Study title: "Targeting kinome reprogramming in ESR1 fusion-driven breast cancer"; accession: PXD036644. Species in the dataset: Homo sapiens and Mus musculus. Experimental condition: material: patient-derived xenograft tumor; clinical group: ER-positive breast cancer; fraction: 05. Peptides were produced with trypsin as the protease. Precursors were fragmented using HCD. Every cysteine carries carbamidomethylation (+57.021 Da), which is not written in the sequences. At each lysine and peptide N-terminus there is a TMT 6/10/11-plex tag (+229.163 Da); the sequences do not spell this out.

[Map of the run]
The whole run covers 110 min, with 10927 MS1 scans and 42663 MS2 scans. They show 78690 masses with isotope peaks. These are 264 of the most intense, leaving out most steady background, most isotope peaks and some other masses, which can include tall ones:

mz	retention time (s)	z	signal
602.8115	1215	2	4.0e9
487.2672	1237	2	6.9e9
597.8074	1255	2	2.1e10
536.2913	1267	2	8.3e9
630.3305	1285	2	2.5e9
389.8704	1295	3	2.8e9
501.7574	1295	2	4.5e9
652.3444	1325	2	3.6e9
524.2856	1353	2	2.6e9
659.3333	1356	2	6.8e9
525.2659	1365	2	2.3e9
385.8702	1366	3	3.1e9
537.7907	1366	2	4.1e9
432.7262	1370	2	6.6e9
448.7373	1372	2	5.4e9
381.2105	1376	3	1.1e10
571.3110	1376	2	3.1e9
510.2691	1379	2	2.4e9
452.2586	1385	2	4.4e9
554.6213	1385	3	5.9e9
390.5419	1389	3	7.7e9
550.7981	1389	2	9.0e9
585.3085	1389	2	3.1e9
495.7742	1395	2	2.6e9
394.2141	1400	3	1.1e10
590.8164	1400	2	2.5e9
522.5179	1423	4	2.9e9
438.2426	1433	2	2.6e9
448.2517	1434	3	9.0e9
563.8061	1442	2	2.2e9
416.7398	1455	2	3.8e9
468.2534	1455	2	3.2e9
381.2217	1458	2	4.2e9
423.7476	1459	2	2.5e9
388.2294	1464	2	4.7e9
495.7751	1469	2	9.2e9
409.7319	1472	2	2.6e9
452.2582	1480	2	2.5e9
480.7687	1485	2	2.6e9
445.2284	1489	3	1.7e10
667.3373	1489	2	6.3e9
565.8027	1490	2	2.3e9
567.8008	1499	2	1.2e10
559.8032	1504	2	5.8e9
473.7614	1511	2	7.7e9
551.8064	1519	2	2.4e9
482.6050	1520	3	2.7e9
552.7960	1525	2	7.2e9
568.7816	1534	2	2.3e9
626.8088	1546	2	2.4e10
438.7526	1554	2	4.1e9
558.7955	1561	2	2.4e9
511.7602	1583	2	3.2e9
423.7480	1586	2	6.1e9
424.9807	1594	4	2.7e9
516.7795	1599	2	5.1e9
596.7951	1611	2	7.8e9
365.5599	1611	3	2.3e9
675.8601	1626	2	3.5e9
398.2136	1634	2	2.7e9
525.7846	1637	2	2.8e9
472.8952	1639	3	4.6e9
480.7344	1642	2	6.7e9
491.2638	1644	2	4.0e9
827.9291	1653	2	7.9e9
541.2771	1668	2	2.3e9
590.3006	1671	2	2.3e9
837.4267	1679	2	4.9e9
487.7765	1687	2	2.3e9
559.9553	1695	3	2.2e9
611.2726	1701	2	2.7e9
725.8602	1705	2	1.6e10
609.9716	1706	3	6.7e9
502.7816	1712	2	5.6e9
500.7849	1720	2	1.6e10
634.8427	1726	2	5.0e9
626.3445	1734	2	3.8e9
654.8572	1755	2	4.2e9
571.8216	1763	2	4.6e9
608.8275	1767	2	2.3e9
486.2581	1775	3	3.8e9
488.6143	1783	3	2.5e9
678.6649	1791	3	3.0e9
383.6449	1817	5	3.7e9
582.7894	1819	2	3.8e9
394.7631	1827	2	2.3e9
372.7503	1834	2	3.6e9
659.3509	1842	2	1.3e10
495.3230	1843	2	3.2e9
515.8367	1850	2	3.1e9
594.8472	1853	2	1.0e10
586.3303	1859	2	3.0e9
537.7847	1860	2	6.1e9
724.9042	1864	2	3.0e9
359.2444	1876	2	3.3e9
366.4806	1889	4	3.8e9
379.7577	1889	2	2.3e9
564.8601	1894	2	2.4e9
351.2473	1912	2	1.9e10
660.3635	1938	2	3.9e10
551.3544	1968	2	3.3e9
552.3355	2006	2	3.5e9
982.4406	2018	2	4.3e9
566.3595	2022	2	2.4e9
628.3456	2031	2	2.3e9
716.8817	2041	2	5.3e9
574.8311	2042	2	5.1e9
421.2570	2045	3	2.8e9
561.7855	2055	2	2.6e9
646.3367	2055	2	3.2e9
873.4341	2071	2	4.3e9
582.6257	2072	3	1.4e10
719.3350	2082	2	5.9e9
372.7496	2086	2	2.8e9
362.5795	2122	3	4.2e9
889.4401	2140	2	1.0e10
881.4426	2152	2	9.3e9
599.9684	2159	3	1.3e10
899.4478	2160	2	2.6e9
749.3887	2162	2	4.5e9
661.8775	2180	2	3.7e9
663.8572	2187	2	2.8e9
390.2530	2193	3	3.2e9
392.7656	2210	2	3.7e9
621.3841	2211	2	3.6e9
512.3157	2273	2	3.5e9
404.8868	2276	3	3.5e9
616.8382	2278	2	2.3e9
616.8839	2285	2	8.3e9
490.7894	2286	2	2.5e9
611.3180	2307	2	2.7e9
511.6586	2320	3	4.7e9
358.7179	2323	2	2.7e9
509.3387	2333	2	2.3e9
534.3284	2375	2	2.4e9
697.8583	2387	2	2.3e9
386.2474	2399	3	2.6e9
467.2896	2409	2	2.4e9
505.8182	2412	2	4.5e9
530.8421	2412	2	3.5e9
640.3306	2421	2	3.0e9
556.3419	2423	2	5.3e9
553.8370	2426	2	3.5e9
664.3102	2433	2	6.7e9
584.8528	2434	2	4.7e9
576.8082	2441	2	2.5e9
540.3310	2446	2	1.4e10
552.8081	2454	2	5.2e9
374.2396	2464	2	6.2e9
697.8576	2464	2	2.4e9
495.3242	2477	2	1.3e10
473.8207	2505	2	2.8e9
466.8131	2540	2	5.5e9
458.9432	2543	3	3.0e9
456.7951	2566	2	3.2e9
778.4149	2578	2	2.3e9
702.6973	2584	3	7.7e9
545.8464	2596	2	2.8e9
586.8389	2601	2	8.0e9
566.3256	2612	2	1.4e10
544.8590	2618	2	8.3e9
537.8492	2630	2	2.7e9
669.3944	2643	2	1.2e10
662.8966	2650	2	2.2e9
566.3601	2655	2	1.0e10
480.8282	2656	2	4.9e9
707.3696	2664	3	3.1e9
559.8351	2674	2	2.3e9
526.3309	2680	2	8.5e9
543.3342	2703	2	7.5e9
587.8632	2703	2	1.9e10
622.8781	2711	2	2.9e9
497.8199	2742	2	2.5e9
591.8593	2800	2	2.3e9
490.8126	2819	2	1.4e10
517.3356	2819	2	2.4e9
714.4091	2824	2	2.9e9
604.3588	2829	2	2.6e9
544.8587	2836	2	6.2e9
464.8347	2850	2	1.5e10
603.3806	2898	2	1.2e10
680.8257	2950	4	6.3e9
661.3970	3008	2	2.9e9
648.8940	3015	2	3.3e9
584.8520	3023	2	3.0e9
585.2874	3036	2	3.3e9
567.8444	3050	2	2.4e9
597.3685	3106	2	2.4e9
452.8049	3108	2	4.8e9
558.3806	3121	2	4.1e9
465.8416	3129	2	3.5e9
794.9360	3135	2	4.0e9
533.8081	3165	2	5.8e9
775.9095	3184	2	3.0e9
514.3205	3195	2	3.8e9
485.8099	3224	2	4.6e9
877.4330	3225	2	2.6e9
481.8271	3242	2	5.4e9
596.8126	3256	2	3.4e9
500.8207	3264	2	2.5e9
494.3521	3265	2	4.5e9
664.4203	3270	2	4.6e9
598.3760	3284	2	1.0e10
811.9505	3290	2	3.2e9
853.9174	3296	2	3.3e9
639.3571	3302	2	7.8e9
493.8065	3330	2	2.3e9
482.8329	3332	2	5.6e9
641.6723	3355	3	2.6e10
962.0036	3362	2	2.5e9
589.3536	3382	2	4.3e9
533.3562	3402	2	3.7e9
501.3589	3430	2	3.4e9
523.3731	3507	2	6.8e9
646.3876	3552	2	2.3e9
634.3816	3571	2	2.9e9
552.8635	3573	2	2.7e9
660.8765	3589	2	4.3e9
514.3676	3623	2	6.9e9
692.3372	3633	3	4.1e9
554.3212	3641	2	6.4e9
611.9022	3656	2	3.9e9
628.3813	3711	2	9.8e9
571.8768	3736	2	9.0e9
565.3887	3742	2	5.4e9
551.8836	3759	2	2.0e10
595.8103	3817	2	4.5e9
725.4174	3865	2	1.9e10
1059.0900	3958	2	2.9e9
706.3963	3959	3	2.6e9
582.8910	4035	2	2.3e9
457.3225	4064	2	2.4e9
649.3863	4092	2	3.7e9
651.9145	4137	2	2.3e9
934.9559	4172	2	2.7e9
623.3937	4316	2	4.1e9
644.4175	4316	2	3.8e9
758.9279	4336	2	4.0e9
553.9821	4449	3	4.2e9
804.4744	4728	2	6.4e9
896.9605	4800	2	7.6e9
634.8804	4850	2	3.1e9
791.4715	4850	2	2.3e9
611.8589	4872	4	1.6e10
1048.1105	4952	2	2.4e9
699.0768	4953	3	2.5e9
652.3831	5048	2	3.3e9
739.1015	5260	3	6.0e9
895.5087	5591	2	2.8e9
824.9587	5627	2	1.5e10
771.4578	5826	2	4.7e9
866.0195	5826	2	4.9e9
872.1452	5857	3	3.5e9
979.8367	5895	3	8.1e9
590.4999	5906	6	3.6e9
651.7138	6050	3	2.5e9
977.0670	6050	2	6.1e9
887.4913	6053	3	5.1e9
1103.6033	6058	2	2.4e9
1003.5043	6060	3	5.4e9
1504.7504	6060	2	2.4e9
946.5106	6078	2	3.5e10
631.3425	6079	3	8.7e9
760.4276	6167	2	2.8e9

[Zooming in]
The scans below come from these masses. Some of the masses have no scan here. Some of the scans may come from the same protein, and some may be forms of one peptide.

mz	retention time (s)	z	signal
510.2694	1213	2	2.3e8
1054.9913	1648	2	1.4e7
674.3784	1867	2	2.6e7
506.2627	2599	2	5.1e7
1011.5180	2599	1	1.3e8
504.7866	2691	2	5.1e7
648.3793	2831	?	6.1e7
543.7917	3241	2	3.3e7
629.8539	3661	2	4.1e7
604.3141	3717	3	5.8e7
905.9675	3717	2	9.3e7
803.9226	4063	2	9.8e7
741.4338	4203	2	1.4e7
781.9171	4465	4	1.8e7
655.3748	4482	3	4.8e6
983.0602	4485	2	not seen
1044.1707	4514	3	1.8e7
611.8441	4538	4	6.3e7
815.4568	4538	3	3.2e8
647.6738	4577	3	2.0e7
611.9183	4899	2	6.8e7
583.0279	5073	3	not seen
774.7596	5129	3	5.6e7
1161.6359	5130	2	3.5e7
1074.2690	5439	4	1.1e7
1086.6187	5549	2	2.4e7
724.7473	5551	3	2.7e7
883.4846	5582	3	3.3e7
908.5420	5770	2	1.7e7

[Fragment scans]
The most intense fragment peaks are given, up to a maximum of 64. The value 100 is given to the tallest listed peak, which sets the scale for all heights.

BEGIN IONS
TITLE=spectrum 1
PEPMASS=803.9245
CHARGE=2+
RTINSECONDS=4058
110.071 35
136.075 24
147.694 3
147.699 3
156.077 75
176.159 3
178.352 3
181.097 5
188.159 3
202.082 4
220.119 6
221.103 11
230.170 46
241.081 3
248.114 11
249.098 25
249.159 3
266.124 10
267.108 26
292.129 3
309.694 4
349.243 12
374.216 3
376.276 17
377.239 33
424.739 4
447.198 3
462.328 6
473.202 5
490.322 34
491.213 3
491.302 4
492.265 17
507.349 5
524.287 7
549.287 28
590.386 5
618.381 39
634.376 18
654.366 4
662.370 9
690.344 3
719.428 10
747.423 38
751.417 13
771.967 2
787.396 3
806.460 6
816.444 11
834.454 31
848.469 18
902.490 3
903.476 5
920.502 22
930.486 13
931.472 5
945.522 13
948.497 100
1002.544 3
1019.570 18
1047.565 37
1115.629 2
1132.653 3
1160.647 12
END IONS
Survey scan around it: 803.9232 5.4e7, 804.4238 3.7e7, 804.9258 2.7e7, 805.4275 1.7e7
Suggested sequence: FLQESNVLYQH - 0.99
Peak assignments: 156.08: y1, 447.20: y3, 377.24: b1, 490.32: b2, 618.38: b3, 747.42: b4, 834.45: b5, 948.50: b6, 1047.57: b7, 1160.65: b8, 266.12: y2-H2O, 267.11: y2-NH3, 816.44: b5-H2O, 930.49: b6-H2O, 931.47: b6-NH3, 349.24: a1, 462.33: a2, 590.39: a3, 719.43: a4, 806.46: a5, 920.50: a6, 1019.57: a7, 1132.65: a8, 202.08: int. SN, 292.13: int. YQ, 110.07: imm(H), 136.08: imm(Y), 230.17: intact tag

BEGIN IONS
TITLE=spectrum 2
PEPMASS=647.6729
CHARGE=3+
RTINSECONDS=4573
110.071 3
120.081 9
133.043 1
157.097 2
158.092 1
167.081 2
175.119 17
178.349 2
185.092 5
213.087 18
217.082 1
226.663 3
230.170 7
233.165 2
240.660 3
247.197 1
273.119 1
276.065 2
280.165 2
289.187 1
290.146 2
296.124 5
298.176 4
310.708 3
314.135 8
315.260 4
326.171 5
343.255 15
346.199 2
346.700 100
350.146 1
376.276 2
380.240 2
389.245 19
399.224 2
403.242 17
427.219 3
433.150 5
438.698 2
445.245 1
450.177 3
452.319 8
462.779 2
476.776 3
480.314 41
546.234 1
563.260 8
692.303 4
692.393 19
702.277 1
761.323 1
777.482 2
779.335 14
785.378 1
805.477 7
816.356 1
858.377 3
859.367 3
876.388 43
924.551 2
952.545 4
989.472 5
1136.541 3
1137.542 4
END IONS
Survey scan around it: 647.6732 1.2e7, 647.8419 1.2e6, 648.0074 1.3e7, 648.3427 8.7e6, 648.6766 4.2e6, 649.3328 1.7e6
Suggested sequence: LHPDIFLPSEICDR - 0.99
Peak assignments: 175.12: y1, 290.15: y2, 450.18: y3, 563.26: y4, 692.30: y5, 779.34: y6, 876.39: y7, 438.70: y7(2+), 989.47: y8, 1136.54: y9, 343.26: b1, 480.31: b2, 240.66: b2(2+), 289.19: b3(2+), 692.39: b4, 346.70: b4(2+), 805.48: b5, 403.24: b5(2+), 952.55: b6, 476.78: b6(2+), 158.09: y1-NH3, 273.12: y2-NH3, 433.15: y3-NH3, 217.08: y3-NH3(2+), 546.23: y4-NH3, 761.32: y6-H2O, 858.38: y7-H2O, 859.37: y7-NH3, 315.26: a1, 452.32: a2, 777.48: a5, 924.55: a6, 157.10: int. PS-CO, 167.08: int. PS-H2O, 185.09: int. PS, 213.09: int. PD, 276.07: int. CD, 280.17: int. LPS-H2O, 296.12: int. PSE-H2O, 298.18: int. LPS, 314.14: int. PSE, 326.17: int. PDI, 350.15: int. HPD, 427.22: int. LPSE, 445.25: int. FLPS, 702.28: int. PSEICD, 110.07: imm(H), 120.08: imm(F), 133.04: imm(C(cam)), 230.17: intact tag, 1137.54: y9 iso1

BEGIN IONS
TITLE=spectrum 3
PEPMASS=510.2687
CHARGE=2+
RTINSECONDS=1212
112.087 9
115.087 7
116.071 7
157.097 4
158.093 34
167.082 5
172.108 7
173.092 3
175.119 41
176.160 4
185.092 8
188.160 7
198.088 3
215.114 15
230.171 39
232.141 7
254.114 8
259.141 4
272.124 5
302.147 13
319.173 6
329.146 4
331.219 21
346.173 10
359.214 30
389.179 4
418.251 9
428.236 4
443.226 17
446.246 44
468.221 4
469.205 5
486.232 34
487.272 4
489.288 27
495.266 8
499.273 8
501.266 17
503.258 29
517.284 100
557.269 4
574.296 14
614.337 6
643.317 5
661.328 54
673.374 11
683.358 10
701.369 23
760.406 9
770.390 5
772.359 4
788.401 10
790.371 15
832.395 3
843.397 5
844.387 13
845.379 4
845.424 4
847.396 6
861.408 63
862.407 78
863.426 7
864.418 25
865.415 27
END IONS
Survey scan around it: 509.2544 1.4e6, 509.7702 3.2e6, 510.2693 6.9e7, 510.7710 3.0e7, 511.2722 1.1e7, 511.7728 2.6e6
Suggested sequence: ESAPSSGR - 0.99
Peak assignments: 175.12: y1, 232.14: y2, 319.17: y3, 503.26: y5, 574.30: y6, 661.33: y7, 359.21: b1, 446.25: b2, 517.28: b3, 614.34: b4, 701.37: b5, 788.40: b6, 845.42: b7, 158.09: y1-NH3, 215.11: y2-NH3, 302.15: y3-NH3, 389.18: y4-NH3, 486.23: y5-NH3, 557.27: y6-NH3, 643.32: y7-H2O, 428.24: b2-H2O, 499.27: b3-H2O, 683.36: b5-H2O, 770.39: b6-H2O, 331.22: a1, 418.25: a2, 489.29: a3, 673.37: a5, 760.41: a6, 501.27: precursor-H2O(2+), 157.10: int. PS-CO, 167.08: int. PS-H2O, 185.09: int. PS, 254.11: int. PSS-H2O, 272.12: int. PSS, 329.15: int. PSSG, 112.09: imm(R-NH3), 230.17: intact tag

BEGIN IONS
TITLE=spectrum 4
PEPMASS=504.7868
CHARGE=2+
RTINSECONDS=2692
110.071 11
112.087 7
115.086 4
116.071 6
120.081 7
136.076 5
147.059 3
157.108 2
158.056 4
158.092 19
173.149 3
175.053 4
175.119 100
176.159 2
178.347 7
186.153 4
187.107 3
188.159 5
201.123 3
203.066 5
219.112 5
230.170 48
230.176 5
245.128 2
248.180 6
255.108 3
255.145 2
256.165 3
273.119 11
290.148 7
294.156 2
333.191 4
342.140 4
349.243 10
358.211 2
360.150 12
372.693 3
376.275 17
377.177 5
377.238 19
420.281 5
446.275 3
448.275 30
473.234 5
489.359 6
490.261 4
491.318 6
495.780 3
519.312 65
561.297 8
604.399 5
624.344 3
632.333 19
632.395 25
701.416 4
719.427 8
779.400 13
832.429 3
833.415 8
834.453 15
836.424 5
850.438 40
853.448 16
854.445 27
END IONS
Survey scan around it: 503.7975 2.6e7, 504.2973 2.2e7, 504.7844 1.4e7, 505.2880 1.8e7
Suggested sequence: FAALSDR - 0.99
Peak assignments: 175.12: y1, 290.15: y2, 377.18: y3, 490.26: y4, 561.30: y5, 632.33: y6, 377.24: b1, 448.28: b2, 519.31: b3, 632.40: b4, 719.43: b5, 834.45: b6, 157.11: y1-H2O, 158.09: y1-NH3, 273.12: y2-NH3, 360.15: y3-NH3, 473.23: y4-NH3, 701.42: b5-H2O, 349.24: a1, 420.28: a2, 491.32: a3, 604.40: a4, 495.78: precursor-H2O(2+), 201.12: int. LS, 203.07: int. SD, 256.17: int. AAL, 112.09: imm(R-NH3), 120.08: imm(F), 230.17: intact tag

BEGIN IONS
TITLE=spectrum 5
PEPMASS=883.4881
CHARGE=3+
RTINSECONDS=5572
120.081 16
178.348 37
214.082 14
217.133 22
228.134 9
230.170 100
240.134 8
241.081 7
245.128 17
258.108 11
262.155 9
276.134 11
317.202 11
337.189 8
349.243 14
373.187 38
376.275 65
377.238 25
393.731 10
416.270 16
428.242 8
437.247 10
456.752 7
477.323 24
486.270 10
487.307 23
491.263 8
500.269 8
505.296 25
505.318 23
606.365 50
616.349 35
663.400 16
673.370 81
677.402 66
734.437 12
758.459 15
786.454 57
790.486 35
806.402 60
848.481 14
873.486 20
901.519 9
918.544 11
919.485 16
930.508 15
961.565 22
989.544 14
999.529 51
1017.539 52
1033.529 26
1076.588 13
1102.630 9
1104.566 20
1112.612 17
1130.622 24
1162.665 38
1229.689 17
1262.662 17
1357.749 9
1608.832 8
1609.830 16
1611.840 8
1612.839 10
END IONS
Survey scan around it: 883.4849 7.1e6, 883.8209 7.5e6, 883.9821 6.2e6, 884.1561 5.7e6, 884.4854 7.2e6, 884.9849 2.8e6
Suggested sequence: SVAEGLSGSLVQEPFQLATEK - 0.99
Peak assignments: 376.28: y1, 505.32: y2, 606.37: y3, 677.40: y4, 790.49: y5, 918.54: y6, 1162.67: y8, 317.20: b1, 416.27: b2, 487.31: b3, 616.35: b4, 673.37: b5, 786.45: b6, 873.49: b7, 930.51: b8, 1017.54: b9, 1130.62: b10, 1229.69: b11, 1357.75: b12, 901.52: y6-NH3, 999.53: b9-H2O, 1112.61: b10-H2O, 758.46: a6, 989.54: a9, 1102.63: a10, 217.13: int. PF-CO, 228.13: int. VQ, 245.13: int. PF, 258.11: int. QE, 276.13: int. FQ, 373.19: int. PFQ, 486.27: int. PFQL, 120.08: imm(F), 230.17: intact tag

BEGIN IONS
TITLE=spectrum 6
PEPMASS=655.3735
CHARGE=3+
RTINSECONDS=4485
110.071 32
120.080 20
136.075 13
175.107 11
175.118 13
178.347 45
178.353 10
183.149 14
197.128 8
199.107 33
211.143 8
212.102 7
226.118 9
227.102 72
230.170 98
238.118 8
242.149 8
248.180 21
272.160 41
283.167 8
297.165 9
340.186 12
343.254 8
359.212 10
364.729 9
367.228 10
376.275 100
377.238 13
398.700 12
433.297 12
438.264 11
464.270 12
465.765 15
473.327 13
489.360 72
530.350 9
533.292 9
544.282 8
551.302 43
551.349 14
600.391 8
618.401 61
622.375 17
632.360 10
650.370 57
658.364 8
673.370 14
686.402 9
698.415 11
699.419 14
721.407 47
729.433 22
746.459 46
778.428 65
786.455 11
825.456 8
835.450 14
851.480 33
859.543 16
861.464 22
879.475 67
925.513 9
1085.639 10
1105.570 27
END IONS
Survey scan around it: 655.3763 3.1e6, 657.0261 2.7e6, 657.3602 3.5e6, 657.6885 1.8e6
Suggested sequence: FSSVAGTPEIQELK - 0.99
Peak assignments: 376.28: y1, 489.36: y2, 618.40: y3, 746.46: y4, 859.54: y5, 1085.64: y7, 377.24: b1, 464.27: b2, 551.30: b3, 650.37: b4, 721.41: b5, 778.43: b6, 879.48: b7, 1105.57: b9, 600.39: y3-H2O, 729.43: y4-NH3, 364.73: y4-H2O(2+), 533.29: b3-H2O, 632.36: b4-H2O, 861.46: b7-H2O, 622.38: a4, 851.48: a7, 199.11: int. TP, 227.10: int. PE, 242.15: int. IQ, 340.19: int. PEI, 120.08: imm(F), 230.17: intact tag

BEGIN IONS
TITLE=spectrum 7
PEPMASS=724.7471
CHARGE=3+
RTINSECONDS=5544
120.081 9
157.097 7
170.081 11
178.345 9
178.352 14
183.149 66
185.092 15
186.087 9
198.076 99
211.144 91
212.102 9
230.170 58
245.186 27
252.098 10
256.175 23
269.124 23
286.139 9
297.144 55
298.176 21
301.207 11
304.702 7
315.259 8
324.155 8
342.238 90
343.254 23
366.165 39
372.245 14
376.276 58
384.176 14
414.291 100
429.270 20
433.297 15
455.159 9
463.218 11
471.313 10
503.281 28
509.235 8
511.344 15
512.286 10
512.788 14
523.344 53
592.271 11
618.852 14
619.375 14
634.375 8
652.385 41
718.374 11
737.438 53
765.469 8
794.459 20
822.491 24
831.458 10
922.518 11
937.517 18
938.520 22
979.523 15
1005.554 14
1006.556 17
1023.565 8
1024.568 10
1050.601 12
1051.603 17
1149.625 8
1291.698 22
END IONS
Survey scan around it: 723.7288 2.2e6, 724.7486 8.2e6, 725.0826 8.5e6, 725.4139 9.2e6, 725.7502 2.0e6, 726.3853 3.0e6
Suggested sequence: LAPPEGQTVLDGLEFK - 0.99
Peak assignments: 376.28: y1, 523.34: y2, 652.39: y3, 765.47: y4, 822.49: y5, 937.52: y6, 1050.60: y7, 343.25: b1, 414.29: b2, 511.34: b3, 737.44: b5, 794.46: b6, 922.52: b7, 1023.57: b8, 634.38: y3-H2O, 1005.55: b8-H2O, 315.26: a1, 286.14: int. LDG, 324.16: int. PPE, 509.24: int. PPEGQ, 120.08: imm(F), 230.17: intact tag, 1006.56: b8-H2O iso1, 1024.57: b8 iso1

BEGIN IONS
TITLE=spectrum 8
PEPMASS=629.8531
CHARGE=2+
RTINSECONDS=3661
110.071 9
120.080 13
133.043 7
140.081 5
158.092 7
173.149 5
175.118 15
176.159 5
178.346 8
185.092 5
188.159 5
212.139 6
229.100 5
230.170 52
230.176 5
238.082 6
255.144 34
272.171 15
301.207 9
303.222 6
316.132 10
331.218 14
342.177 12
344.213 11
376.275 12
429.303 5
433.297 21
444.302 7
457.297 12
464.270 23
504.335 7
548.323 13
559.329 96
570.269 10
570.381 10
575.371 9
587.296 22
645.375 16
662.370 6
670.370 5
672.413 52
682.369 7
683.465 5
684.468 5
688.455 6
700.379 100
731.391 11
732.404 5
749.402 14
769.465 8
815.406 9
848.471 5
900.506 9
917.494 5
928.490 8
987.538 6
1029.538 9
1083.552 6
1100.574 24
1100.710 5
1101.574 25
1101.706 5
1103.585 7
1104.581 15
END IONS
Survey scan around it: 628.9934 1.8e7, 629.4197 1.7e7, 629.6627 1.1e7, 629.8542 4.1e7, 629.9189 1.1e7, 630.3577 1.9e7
Suggested sequence: TIDLPMSPR - 0.99
Peak assignments: 175.12: y1, 272.17: y2, 587.30: y5, 700.38: y6, 815.41: y7, 928.49: y8, 331.22: b1, 444.30: b2, 559.33: b3, 672.41: b4, 769.47: b5, 900.51: b6, 987.54: b7, 158.09: y1-NH3, 255.14: y2-NH3, 342.18: y3-NH3, 570.27: y5-NH3, 682.37: y6-H2O, 303.22: a1, 185.09: int. SP, 229.10: int. PM, 316.13: int. PMS, 230.17: intact tag

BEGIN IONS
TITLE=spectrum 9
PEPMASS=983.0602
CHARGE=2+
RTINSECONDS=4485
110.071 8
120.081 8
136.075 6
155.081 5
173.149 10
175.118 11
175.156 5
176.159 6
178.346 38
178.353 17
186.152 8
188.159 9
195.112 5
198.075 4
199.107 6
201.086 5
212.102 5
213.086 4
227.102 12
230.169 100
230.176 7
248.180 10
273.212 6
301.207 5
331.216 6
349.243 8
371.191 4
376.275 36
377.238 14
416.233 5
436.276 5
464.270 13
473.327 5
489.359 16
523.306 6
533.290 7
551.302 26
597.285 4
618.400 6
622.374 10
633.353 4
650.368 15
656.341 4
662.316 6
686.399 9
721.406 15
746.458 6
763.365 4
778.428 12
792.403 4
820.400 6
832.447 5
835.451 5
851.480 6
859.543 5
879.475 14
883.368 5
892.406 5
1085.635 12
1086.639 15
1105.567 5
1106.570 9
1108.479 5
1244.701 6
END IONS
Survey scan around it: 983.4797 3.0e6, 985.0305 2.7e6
Suggested sequence: FSSVAGTPEIQELK selected as M+1 - 0.99
Peak assignments: 376.28: y1, 489.36: y2, 618.40: y3, 746.46: y4, 859.54: y5, 1085.64: y7, 377.24: b1, 464.27: b2, 551.30: b3, 650.37: b4, 721.41: b5, 778.43: b6, 879.48: b7, 1105.57: b9, 533.29: b3-H2O, 349.24: a1, 436.28: a2, 523.31: a3, 622.37: a4, 851.48: a7, 371.19: int. EIQ, 597.29: int. PEIQE, 120.08: imm(F), 230.17: intact tag, 1086.64: y7 iso1, 1106.57: b9 iso1

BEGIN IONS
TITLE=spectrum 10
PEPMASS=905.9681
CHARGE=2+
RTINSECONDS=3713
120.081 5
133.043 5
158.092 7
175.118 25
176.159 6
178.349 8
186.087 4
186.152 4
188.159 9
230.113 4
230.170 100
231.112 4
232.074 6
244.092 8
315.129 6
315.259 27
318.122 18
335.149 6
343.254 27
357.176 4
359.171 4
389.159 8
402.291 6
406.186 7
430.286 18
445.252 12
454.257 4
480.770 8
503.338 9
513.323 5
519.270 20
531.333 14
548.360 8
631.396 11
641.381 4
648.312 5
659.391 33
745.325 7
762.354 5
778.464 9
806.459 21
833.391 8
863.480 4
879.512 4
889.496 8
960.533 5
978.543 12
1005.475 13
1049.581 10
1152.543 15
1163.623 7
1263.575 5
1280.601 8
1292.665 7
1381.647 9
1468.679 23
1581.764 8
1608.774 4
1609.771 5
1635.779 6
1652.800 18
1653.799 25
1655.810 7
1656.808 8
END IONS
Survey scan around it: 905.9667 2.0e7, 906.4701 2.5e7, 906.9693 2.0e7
Suggested sequence: LSTQFTAANELACR - 0.99
Peak assignments: 175.12: y1, 335.15: y2, 406.19: y3, 519.27: y4, 648.31: y5, 762.35: y6, 833.39: y7, 1005.48: y9, 1152.54: y10, 1280.60: y11, 1381.65: y12, 1468.68: y13, 343.25: b1, 430.29: b2, 531.33: b3, 659.39: b4, 806.46: b5, 978.54: b7, 1049.58: b8, 1163.62: b9, 1292.67: b10, 158.09: y1-NH3, 318.12: y2-NH3, 389.16: y3-NH3, 745.33: y6-NH3, 1263.58: y11-NH3, 513.32: b3-H2O, 641.38: b4-H2O, 889.50: b6-H2O, 960.53: b7-H2O, 315.26: a1, 402.29: a2, 503.34: a3, 631.40: a4, 778.46: a5, 186.09: int. AN, 230.11: int. TQ, 232.07: int. AC, 244.09: int. NE, 315.13: int. ANE, 357.18: int. NEL, 120.08: imm(F), 133.04: imm(C(cam)), 230.17: intact tag

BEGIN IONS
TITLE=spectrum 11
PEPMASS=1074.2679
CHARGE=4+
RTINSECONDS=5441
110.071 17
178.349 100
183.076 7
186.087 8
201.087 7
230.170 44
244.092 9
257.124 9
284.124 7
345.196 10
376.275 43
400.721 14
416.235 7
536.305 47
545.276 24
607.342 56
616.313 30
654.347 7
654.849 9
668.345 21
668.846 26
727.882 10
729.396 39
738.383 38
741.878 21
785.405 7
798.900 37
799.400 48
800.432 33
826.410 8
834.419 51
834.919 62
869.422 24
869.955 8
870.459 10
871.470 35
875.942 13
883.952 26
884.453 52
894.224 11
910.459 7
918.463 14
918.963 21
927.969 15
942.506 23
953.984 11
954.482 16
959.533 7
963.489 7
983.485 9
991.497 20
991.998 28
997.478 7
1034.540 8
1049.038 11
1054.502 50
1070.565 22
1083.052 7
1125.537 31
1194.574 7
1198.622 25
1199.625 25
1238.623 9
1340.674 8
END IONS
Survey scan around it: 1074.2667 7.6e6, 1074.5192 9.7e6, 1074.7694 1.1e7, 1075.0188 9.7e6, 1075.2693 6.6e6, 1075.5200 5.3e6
Suggested sequence: DAEALAAAQQHFNAVSAGLSSNEDGAEATLAGQMMACK - 0.98
Peak assignments: 376.28: y1, 536.31: y2, 607.34: y3, 738.38: y4, 869.42: y5, 997.48: y6, 1054.50: y7, 1125.54: y8, 1238.62: y9, 345.20: b1, 416.24: b2, 545.28: b3, 616.31: b4, 729.40: b5, 800.43: b6, 871.47: b7, 942.51: b8, 1070.57: b9, 1198.62: b10, 668.35: b11(2+), 741.88: b12(2+), 798.90: b13(2+), 834.42: b14(2+), 883.95: b15(2+), 991.50: b18(2+), 918.46: b16-H2O(2+), 918.96: b16-NH3(2+), 953.98: b17-H2O(2+), 954.48: b17-NH3(2+), 1083.05: b20-NH3(2+), 183.08: int. AE-H2O, 186.09: int. NA, 201.09: int. AE, 244.09: int. NE, 257.12: int. QQ, 110.07: imm(H), 230.17: intact tag, 668.85: b11(2+) iso1, 799.40: b13(2+) iso1, 834.92: b14(2+) iso1, 884.45: b15(2+) iso1, 992.00: b18(2+) iso1, 1199.63: b10 iso1

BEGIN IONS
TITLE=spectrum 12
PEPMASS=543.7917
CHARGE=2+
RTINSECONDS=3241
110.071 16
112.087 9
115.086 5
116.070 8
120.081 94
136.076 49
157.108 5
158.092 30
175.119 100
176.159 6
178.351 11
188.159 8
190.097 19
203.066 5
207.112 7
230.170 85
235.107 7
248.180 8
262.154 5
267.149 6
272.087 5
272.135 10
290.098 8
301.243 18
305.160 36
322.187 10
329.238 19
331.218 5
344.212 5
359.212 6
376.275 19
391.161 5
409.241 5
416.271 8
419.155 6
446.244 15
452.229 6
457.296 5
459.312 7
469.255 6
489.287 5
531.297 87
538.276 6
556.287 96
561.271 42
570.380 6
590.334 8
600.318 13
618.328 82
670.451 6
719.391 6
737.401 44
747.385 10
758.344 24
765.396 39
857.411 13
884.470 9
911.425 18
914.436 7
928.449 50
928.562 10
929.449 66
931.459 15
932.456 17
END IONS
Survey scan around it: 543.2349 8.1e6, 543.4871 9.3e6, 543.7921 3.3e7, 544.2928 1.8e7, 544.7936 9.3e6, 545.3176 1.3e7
Suggested sequence: VSDSFFR - 0.99
Peak assignments: 175.12: y1, 322.19: y2, 469.26: y3, 556.29: y4, 758.34: y6, 329.24: b1, 416.27: b2, 531.30: b3, 618.33: b4, 765.40: b5, 157.11: y1-H2O, 158.09: y1-NH3, 305.16: y2-NH3, 452.23: y3-NH3, 538.28: y4-H2O, 600.32: b4-H2O, 747.39: b5-H2O, 301.24: a1, 590.33: a4, 737.40: a5, 203.07: int. SD, 207.11: int. SF-CO, 235.11: int. SF, 272.09: int. SDS-H2O, 290.10: int. SDS, 112.09: imm(R-NH3), 120.08: imm(F), 230.17: intact tag

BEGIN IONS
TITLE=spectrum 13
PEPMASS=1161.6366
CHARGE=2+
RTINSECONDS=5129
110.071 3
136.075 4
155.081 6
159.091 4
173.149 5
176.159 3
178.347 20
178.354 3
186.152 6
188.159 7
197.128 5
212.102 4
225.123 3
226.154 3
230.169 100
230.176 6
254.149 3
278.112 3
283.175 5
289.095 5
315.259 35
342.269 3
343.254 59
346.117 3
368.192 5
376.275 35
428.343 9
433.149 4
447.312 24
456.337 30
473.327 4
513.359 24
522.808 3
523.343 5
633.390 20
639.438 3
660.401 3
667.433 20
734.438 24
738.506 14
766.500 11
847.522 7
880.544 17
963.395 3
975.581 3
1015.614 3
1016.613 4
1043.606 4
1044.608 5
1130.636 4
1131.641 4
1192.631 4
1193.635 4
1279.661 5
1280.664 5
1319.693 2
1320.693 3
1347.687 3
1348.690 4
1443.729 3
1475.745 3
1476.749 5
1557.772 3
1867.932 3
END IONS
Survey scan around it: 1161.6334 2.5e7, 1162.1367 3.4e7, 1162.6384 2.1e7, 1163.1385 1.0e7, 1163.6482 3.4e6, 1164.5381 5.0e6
Suggested sequence: LLGPGVNYSGCQITWAK - 0.99
Peak assignments: 376.28: y1, 447.31: y2, 633.39: y3, 734.44: y4, 847.52: y5, 975.58: y6, 1192.63: y8, 1279.66: y9, 343.25: b1, 456.34: b2, 513.36: b3, 667.43: b5, 766.50: b6, 880.54: b7, 1043.61: b8, 1130.64: b9, 1347.69: b11, 1475.75: b12, 315.26: a1, 428.34: a2, 639.44: a5, 738.51: a6, 1015.61: a8, 1319.69: a11, 155.08: int. GP, 212.10: int. GPG, 254.15: int. PGV, 278.11: int. NY, 289.10: int. CQ, 346.12: int. GCQ, 368.19: int. PGVN, 433.15: int. SGCQ, 136.08: imm(Y), 159.09: imm(W), 230.17: intact tag, 1044.61: b8 iso1, 1131.64: b9 iso1, 1193.64: y8 iso1, 1280.66: y9 iso1, 1320.69: a11 iso1, 1348.69: b11 iso1, 1476.75: b12 iso1

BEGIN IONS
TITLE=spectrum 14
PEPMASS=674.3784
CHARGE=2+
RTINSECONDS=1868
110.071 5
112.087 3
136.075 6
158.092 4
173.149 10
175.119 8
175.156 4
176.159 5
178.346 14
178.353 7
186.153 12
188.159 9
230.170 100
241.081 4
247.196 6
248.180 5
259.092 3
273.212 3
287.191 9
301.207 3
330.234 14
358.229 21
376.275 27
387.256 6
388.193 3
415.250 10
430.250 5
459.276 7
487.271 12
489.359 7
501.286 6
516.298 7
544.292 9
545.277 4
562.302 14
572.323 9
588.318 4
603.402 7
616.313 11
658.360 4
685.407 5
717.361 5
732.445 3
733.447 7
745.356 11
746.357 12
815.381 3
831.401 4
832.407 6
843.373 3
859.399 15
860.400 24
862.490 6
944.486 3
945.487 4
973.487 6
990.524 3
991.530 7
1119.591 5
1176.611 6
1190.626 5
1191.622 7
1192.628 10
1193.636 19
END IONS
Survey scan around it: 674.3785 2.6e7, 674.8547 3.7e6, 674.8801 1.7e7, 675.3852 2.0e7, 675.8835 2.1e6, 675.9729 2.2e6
Suggested sequence: QEEENIK - 0.99
Peak assignments: 376.28: y1, 489.36: y2, 603.40: y3, 732.45: y4, 990.52: y6, 358.23: b1, 487.27: b2, 616.31: b3, 745.36: b4, 859.40: b5, 330.23: a1, 459.28: a2, 588.32: a3, 717.36: a4, 831.40: a5, 230.17: intact tag

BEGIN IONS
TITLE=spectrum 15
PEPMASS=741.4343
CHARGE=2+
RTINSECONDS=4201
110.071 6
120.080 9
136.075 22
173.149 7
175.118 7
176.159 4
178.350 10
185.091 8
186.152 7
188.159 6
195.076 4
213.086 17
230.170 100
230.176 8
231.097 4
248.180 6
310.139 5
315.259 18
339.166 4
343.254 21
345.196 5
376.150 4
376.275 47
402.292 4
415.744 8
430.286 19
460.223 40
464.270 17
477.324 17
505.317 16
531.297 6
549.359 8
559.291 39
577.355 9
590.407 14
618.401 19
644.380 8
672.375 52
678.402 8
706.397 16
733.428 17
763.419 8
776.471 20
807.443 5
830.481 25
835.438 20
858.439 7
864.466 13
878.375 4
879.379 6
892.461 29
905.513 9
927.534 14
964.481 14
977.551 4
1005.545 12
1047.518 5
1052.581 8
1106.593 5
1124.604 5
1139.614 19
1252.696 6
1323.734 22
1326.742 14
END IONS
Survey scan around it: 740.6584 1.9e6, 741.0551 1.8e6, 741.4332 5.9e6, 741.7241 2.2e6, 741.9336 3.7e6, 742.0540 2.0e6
Suggested sequence: LSFEGELTK - 0.99
Peak assignments: 376.28: y1, 477.32: y2, 590.41: y3, 776.47: y5, 905.51: y6, 1052.58: y7, 1139.61: y8, 343.25: b1, 430.29: b2, 577.36: b3, 706.40: b4, 763.42: b5, 892.46: b6, 1005.55: b7, 1106.59: b8, 315.26: a1, 402.29: a2, 549.36: a3, 678.40: a4, 864.47: a6, 977.55: a7, 120.08: imm(F), 230.17: intact tag

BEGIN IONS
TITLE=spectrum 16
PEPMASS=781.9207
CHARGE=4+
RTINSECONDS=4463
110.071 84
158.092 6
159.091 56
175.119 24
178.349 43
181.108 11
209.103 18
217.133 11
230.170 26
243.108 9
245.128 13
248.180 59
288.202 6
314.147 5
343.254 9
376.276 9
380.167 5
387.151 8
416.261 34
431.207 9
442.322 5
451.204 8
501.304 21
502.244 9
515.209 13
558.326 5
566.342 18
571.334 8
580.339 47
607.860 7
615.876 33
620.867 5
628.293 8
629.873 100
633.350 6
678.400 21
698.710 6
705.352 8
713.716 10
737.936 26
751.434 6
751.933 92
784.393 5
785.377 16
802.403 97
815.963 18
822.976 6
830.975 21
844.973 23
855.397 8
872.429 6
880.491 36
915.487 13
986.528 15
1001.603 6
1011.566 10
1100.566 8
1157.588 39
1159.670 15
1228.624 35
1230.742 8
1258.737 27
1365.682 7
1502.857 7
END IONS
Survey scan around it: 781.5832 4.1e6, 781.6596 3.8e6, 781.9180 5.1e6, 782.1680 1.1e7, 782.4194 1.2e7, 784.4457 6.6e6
Suggested sequence: unidentified

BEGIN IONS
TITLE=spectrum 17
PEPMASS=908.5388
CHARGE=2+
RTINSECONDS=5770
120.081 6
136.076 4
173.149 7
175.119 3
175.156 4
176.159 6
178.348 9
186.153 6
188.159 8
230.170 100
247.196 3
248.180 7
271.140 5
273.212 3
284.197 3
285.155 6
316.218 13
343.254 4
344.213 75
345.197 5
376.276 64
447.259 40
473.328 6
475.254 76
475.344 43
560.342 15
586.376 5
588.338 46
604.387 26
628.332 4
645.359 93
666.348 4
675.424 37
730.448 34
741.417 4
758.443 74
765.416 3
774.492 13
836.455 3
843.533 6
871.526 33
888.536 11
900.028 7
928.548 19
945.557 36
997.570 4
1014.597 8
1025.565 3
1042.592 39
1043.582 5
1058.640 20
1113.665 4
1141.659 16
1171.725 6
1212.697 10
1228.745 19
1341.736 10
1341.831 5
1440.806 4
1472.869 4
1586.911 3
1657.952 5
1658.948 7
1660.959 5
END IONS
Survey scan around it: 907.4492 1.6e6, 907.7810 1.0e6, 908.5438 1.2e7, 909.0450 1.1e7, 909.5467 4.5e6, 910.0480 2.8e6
Suggested sequence: NMLGLLGNVAEVK - 0.99
Peak assignments: 376.28: y1, 475.34: y2, 604.39: y3, 675.42: y4, 774.49: y5, 888.54: y6, 945.56: y7, 1058.64: y8, 1171.73: y9, 1228.75: y10, 1341.83: y11, 1472.87: y12, 344.21: b1, 475.25: b2, 588.34: b3, 645.36: b4, 758.44: b5, 871.53: b6, 928.55: b7, 1042.59: b8, 1141.66: b9, 1212.70: b10, 1341.74: b11, 1440.81: b12, 586.38: y3-H2O, 628.33: b4-NH3, 741.42: b5-NH3, 1025.57: b8-NH3, 316.22: a1, 447.26: a2, 560.34: a3, 730.45: a5, 843.53: a6, 1014.60: a8, 1113.67: a9, 900.03: precursor-NH3(2+), 271.14: int. GNV, 284.20: int. LGL, 285.16: int. LGN, 230.17: intact tag

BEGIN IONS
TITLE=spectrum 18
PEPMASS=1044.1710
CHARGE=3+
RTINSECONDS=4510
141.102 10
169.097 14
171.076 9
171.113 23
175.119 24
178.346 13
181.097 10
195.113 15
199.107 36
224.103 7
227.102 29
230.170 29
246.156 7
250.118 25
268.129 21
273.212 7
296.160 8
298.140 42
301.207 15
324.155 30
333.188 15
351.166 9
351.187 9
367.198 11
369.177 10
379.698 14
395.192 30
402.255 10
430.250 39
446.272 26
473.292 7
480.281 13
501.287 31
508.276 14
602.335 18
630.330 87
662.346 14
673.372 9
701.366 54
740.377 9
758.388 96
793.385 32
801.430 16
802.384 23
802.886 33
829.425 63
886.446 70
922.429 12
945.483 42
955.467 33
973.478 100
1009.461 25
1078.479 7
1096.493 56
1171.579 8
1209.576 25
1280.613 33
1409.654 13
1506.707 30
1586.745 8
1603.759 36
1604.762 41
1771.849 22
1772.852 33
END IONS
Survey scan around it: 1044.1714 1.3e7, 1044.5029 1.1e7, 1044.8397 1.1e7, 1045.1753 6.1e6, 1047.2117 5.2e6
Suggested sequence: AEAEAGAGSPTSTPAPPEALSSEMSELSAR - 0.99
Peak assignments: 175.12: y1, 246.16: y2, 333.19: y3, 446.27: y4, 662.35: y6, 793.39: y7, 922.43: y8, 1009.46: y9, 1096.49: y10, 1209.58: y11, 1280.61: y12, 1409.65: y13, 1506.71: y14, 1603.76: y15, 802.38: y15(2+), 1771.85: y17, 301.21: b1, 430.25: b2, 501.29: b3, 630.33: b4, 701.37: b5, 758.39: b6, 829.43: b7, 886.45: b8, 973.48: b9, 1171.58: b11, 1078.48: y10-H2O, 1586.75: y15-NH3, 740.38: b6-H2O, 955.47: b9-H2O, 273.21: a1, 402.26: a2, 473.29: a3, 602.34: a4, 673.37: a5, 801.43: a7, 945.48: a9, 141.10: int. PA-CO, 169.10: int. PA, 171.11: int. PT-CO, 181.10: int. PT-H2O, 195.11: int. PP, 199.11: int. PT, 227.10: int. PE, 298.14: int. PEA, 324.16: int. PPE, 367.20: int. TPAP, 395.19: int. APPE, 508.28: int. PPEAL, 230.17: intact tag, 802.89: y15(2+) iso1, 1604.76: y15 iso1, 1772.85: y17 iso1

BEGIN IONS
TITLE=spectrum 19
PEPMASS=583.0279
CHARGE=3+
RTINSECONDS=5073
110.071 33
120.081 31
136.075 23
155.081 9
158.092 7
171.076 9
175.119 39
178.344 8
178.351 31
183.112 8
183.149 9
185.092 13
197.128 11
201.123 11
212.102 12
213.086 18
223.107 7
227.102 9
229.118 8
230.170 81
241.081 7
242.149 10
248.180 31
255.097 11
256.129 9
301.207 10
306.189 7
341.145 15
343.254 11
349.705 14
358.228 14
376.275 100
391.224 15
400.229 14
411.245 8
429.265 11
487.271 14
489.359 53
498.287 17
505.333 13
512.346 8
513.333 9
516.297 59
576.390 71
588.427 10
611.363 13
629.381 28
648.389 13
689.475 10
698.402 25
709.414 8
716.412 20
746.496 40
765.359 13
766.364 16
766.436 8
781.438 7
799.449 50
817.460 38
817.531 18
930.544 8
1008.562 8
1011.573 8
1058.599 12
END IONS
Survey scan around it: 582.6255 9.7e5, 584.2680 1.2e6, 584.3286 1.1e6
Suggested sequence: AGASISTLAGLSLK - 0.99
Peak assignments: 376.28: y1, 489.36: y2, 576.39: y3, 689.48: y4, 746.50: y5, 817.53: y6, 301.21: b1, 358.23: b2, 429.27: b3, 516.30: b4, 629.38: b5, 716.41: b6, 817.46: b7, 930.54: b8, 1058.60: b10, 498.29: b4-H2O, 698.40: b6-H2O, 799.45: b7-H2O, 183.11: int. SI-H2O, 201.12: int. SI, 242.15: int. LAG, 230.17: intact tag

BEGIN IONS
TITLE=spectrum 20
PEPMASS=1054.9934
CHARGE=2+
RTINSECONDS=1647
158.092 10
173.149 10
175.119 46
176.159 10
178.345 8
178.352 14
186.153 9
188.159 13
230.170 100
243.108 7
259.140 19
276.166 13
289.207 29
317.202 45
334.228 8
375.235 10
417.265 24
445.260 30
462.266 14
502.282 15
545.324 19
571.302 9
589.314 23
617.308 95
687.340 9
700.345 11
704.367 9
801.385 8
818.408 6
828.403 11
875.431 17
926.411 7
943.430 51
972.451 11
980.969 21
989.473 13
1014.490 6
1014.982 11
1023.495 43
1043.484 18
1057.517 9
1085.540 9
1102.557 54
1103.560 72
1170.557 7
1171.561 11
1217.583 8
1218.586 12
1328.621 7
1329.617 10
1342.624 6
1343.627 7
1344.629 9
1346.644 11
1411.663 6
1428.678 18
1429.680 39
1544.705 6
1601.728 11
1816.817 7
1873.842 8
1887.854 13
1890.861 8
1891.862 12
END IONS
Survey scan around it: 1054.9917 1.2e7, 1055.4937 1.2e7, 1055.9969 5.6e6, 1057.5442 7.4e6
Suggested sequence: SQGDM(ox)QDLNGNNQSVTR - 0.99
Peak assignments: 175.12: y1, 276.17: y2, 375.24: y3, 462.27: y4, 704.37: y6, 818.41: y7, 875.43: y8, 989.47: y9, 1102.56: y10, 1217.58: y11, 317.20: b1, 445.26: b2, 502.28: b3, 617.31: b4, 158.09: y1-NH3, 259.14: y2-NH3, 687.34: y6-NH3, 801.39: y7-NH3, 972.45: y9-NH3, 1085.54: y10-NH3, 1328.62: y12-NH3, 1428.68: y13-CH4SO, 700.35: b5-CH4SO, 828.40: b6-CH4SO, 943.43: b7-CH4SO, 1170.56: b9-CH4SO, 289.21: a1, 417.27: a2, 589.31: a4, 243.11: int. NQ, 230.17: intact tag, 1103.56: y10 iso1, 1218.59: y11 iso1, 1329.62: y12-NH3 iso1

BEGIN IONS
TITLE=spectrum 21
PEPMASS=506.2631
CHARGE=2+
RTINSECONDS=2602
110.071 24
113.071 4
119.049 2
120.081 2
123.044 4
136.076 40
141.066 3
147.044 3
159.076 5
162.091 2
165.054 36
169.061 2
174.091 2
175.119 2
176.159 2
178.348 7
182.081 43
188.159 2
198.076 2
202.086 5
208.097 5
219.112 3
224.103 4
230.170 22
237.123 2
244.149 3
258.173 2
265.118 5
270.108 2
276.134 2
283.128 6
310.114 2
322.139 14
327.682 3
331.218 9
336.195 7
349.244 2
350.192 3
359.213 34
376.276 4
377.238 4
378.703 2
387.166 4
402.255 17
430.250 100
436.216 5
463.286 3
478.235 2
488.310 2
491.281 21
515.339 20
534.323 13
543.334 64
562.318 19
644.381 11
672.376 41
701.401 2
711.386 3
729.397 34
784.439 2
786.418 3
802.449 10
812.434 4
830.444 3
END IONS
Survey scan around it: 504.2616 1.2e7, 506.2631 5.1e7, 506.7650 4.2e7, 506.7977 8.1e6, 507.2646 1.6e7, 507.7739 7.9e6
Suggested sequence: EAIEGTY - 0.99
Peak assignments: 182.08: y1, 283.13: y2, 359.21: b1, 430.25: b2, 543.33: b3, 672.38: b4, 729.40: b5, 830.44: b6, 265.12: y2-H2O, 322.14: y3-H2O, 711.39: b5-H2O, 812.43: b6-H2O, 331.22: a1, 402.26: a2, 515.34: a3, 644.38: a4, 701.40: a5, 802.45: a6, 141.07: int. GT-H2O, 159.08: int. GT, 136.08: imm(Y), 230.17: intact tag

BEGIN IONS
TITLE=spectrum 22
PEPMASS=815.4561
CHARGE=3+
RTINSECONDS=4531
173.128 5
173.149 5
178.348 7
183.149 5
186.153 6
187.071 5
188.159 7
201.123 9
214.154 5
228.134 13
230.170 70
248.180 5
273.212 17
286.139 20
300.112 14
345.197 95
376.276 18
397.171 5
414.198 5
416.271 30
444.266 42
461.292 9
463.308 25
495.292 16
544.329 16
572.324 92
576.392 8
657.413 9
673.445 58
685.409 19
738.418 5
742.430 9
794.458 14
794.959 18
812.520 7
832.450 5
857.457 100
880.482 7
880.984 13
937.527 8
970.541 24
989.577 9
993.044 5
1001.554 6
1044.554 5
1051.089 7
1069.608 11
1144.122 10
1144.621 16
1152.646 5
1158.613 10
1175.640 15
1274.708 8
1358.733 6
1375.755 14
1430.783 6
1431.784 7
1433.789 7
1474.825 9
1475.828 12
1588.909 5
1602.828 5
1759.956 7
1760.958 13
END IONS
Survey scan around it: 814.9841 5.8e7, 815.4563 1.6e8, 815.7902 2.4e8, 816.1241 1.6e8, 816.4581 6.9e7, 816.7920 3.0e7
Suggested sequence: DVQIGDIVTVGECRPLSK - 0.99
Peak assignments: 376.28: y1, 463.31: y2, 576.39: y3, 673.45: y4, 989.58: y6, 495.29: y6(2+), 1175.64: y8, 1274.71: y9, 1375.76: y10, 1474.83: y11, 794.46: y12(2+), 1759.96: y14, 880.48: y14(2+), 345.20: b1, 444.27: b2, 572.32: b3, 685.41: b4, 742.43: b5, 857.46: b6, 970.54: b7, 1069.61: b8, 812.52: y5-NH3, 1158.61: y8-NH3, 1358.73: y10-NH3, 1152.65: b9-H2O, 416.27: a2, 544.33: a3, 657.41: a4, 173.13: int. VT-CO, 187.07: int. GE, 201.12: int. VT, 228.13: int. VQ, 286.14: int. IGD, 414.20: int. QIGD, 230.17: intact tag, 794.96: y12(2+) iso1, 880.98: y14(2+) iso1, 1475.83: y11 iso1, 1760.96: y14 iso1

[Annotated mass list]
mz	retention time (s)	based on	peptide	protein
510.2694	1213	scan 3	ESAPSSGR	Plin1
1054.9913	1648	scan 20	SQGDM(ox)QDLNGNNQSVTR	STAT3
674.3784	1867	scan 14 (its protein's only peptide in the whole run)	QEEENIK	NBEA (rests on one peptide)
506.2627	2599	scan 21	EAIEGTY	RPS11
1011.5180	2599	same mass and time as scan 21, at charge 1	EAIEGTY	RPS11
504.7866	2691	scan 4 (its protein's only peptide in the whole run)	FAALSDR	ANKZF1 (rests on one peptide)
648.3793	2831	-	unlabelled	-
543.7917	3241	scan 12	VSDSFFR	Plin1
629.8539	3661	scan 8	TIDLPMSPR	STAT3
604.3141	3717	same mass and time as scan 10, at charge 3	LSTQFTAANELACR	Plin1
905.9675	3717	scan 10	LSTQFTAANELACR	Plin1
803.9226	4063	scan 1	FLQESNVLYQH	STAT3
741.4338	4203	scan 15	LSFEGELTK	Serpinf1
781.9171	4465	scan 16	unlabelled	-
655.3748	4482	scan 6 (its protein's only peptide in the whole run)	FSSVAGTPEIQELK	IKBKE (rests on one peptide)
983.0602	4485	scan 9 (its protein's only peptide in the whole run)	FSSVAGTPEIQELK selected as M+1	IKBKE (rests on one peptide)
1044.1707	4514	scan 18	AEAEAGAGSPTSTPAPPEALSSEMSELSAR	CAMSAP3
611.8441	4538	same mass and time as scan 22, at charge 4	DVQIGDIVTVGECRPLSK	RPS11
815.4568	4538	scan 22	DVQIGDIVTVGECRPLSK	RPS11
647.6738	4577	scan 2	LHPDIFLPSEICDR	ZER1
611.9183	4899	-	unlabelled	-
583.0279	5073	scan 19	AGASISTLAGLSLK	DCTN4
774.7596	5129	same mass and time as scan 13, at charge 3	LLGPGVNYSGCQITWAK	STAT3
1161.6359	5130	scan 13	LLGPGVNYSGCQITWAK	STAT3
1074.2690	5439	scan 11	DAEALAAAQQHFNAVSAGLSSNEDGAEATLAGQMMACK	SMC2
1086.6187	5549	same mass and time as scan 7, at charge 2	LAPPEGQTVLDGLEFK	SMC2
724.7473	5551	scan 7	LAPPEGQTVLDGLEFK	SMC2
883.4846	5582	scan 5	SVAEGLSGSLVQEPFQLATEK	TPX2
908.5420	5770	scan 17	NMLGLLGNVAEVK	ZER1

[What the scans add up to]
- Scans 1, 8, 13 and 20: 4 peptides of Signal transducer and activator of transcription 3 (STAT3, P40763). These scans cover residues 71-81, 181-197, 532-548 and 721-729 of its 770 residues.
- Scans 2 and 17: 2 peptides of Protein zer-1 homolog (ZER1, Q7Z7L7). These scans cover residues 36-49 and 590-602 of its 766 residues.
- Scans 3, 10 and 12: 3 peptides of Perilipin-1 (Plin1, Q8CGN5, Mus musculus). These scans cover residues 80-93, 197-204 and 491-497 of its 517 residues.
- Scans 7 and 11: 2 peptides of Structural maintenance of chromosomes protein 2 (SMC2, O95347). These scans cover residues 369-406 and 1056-1071 of its 1197 residues.
- Scans 21 and 22: 2 peptides of Small ribosomal subunit protein uS17 (RPS11, P62280). These scans cover residues 49-55 and 119-136 of its 158 residues.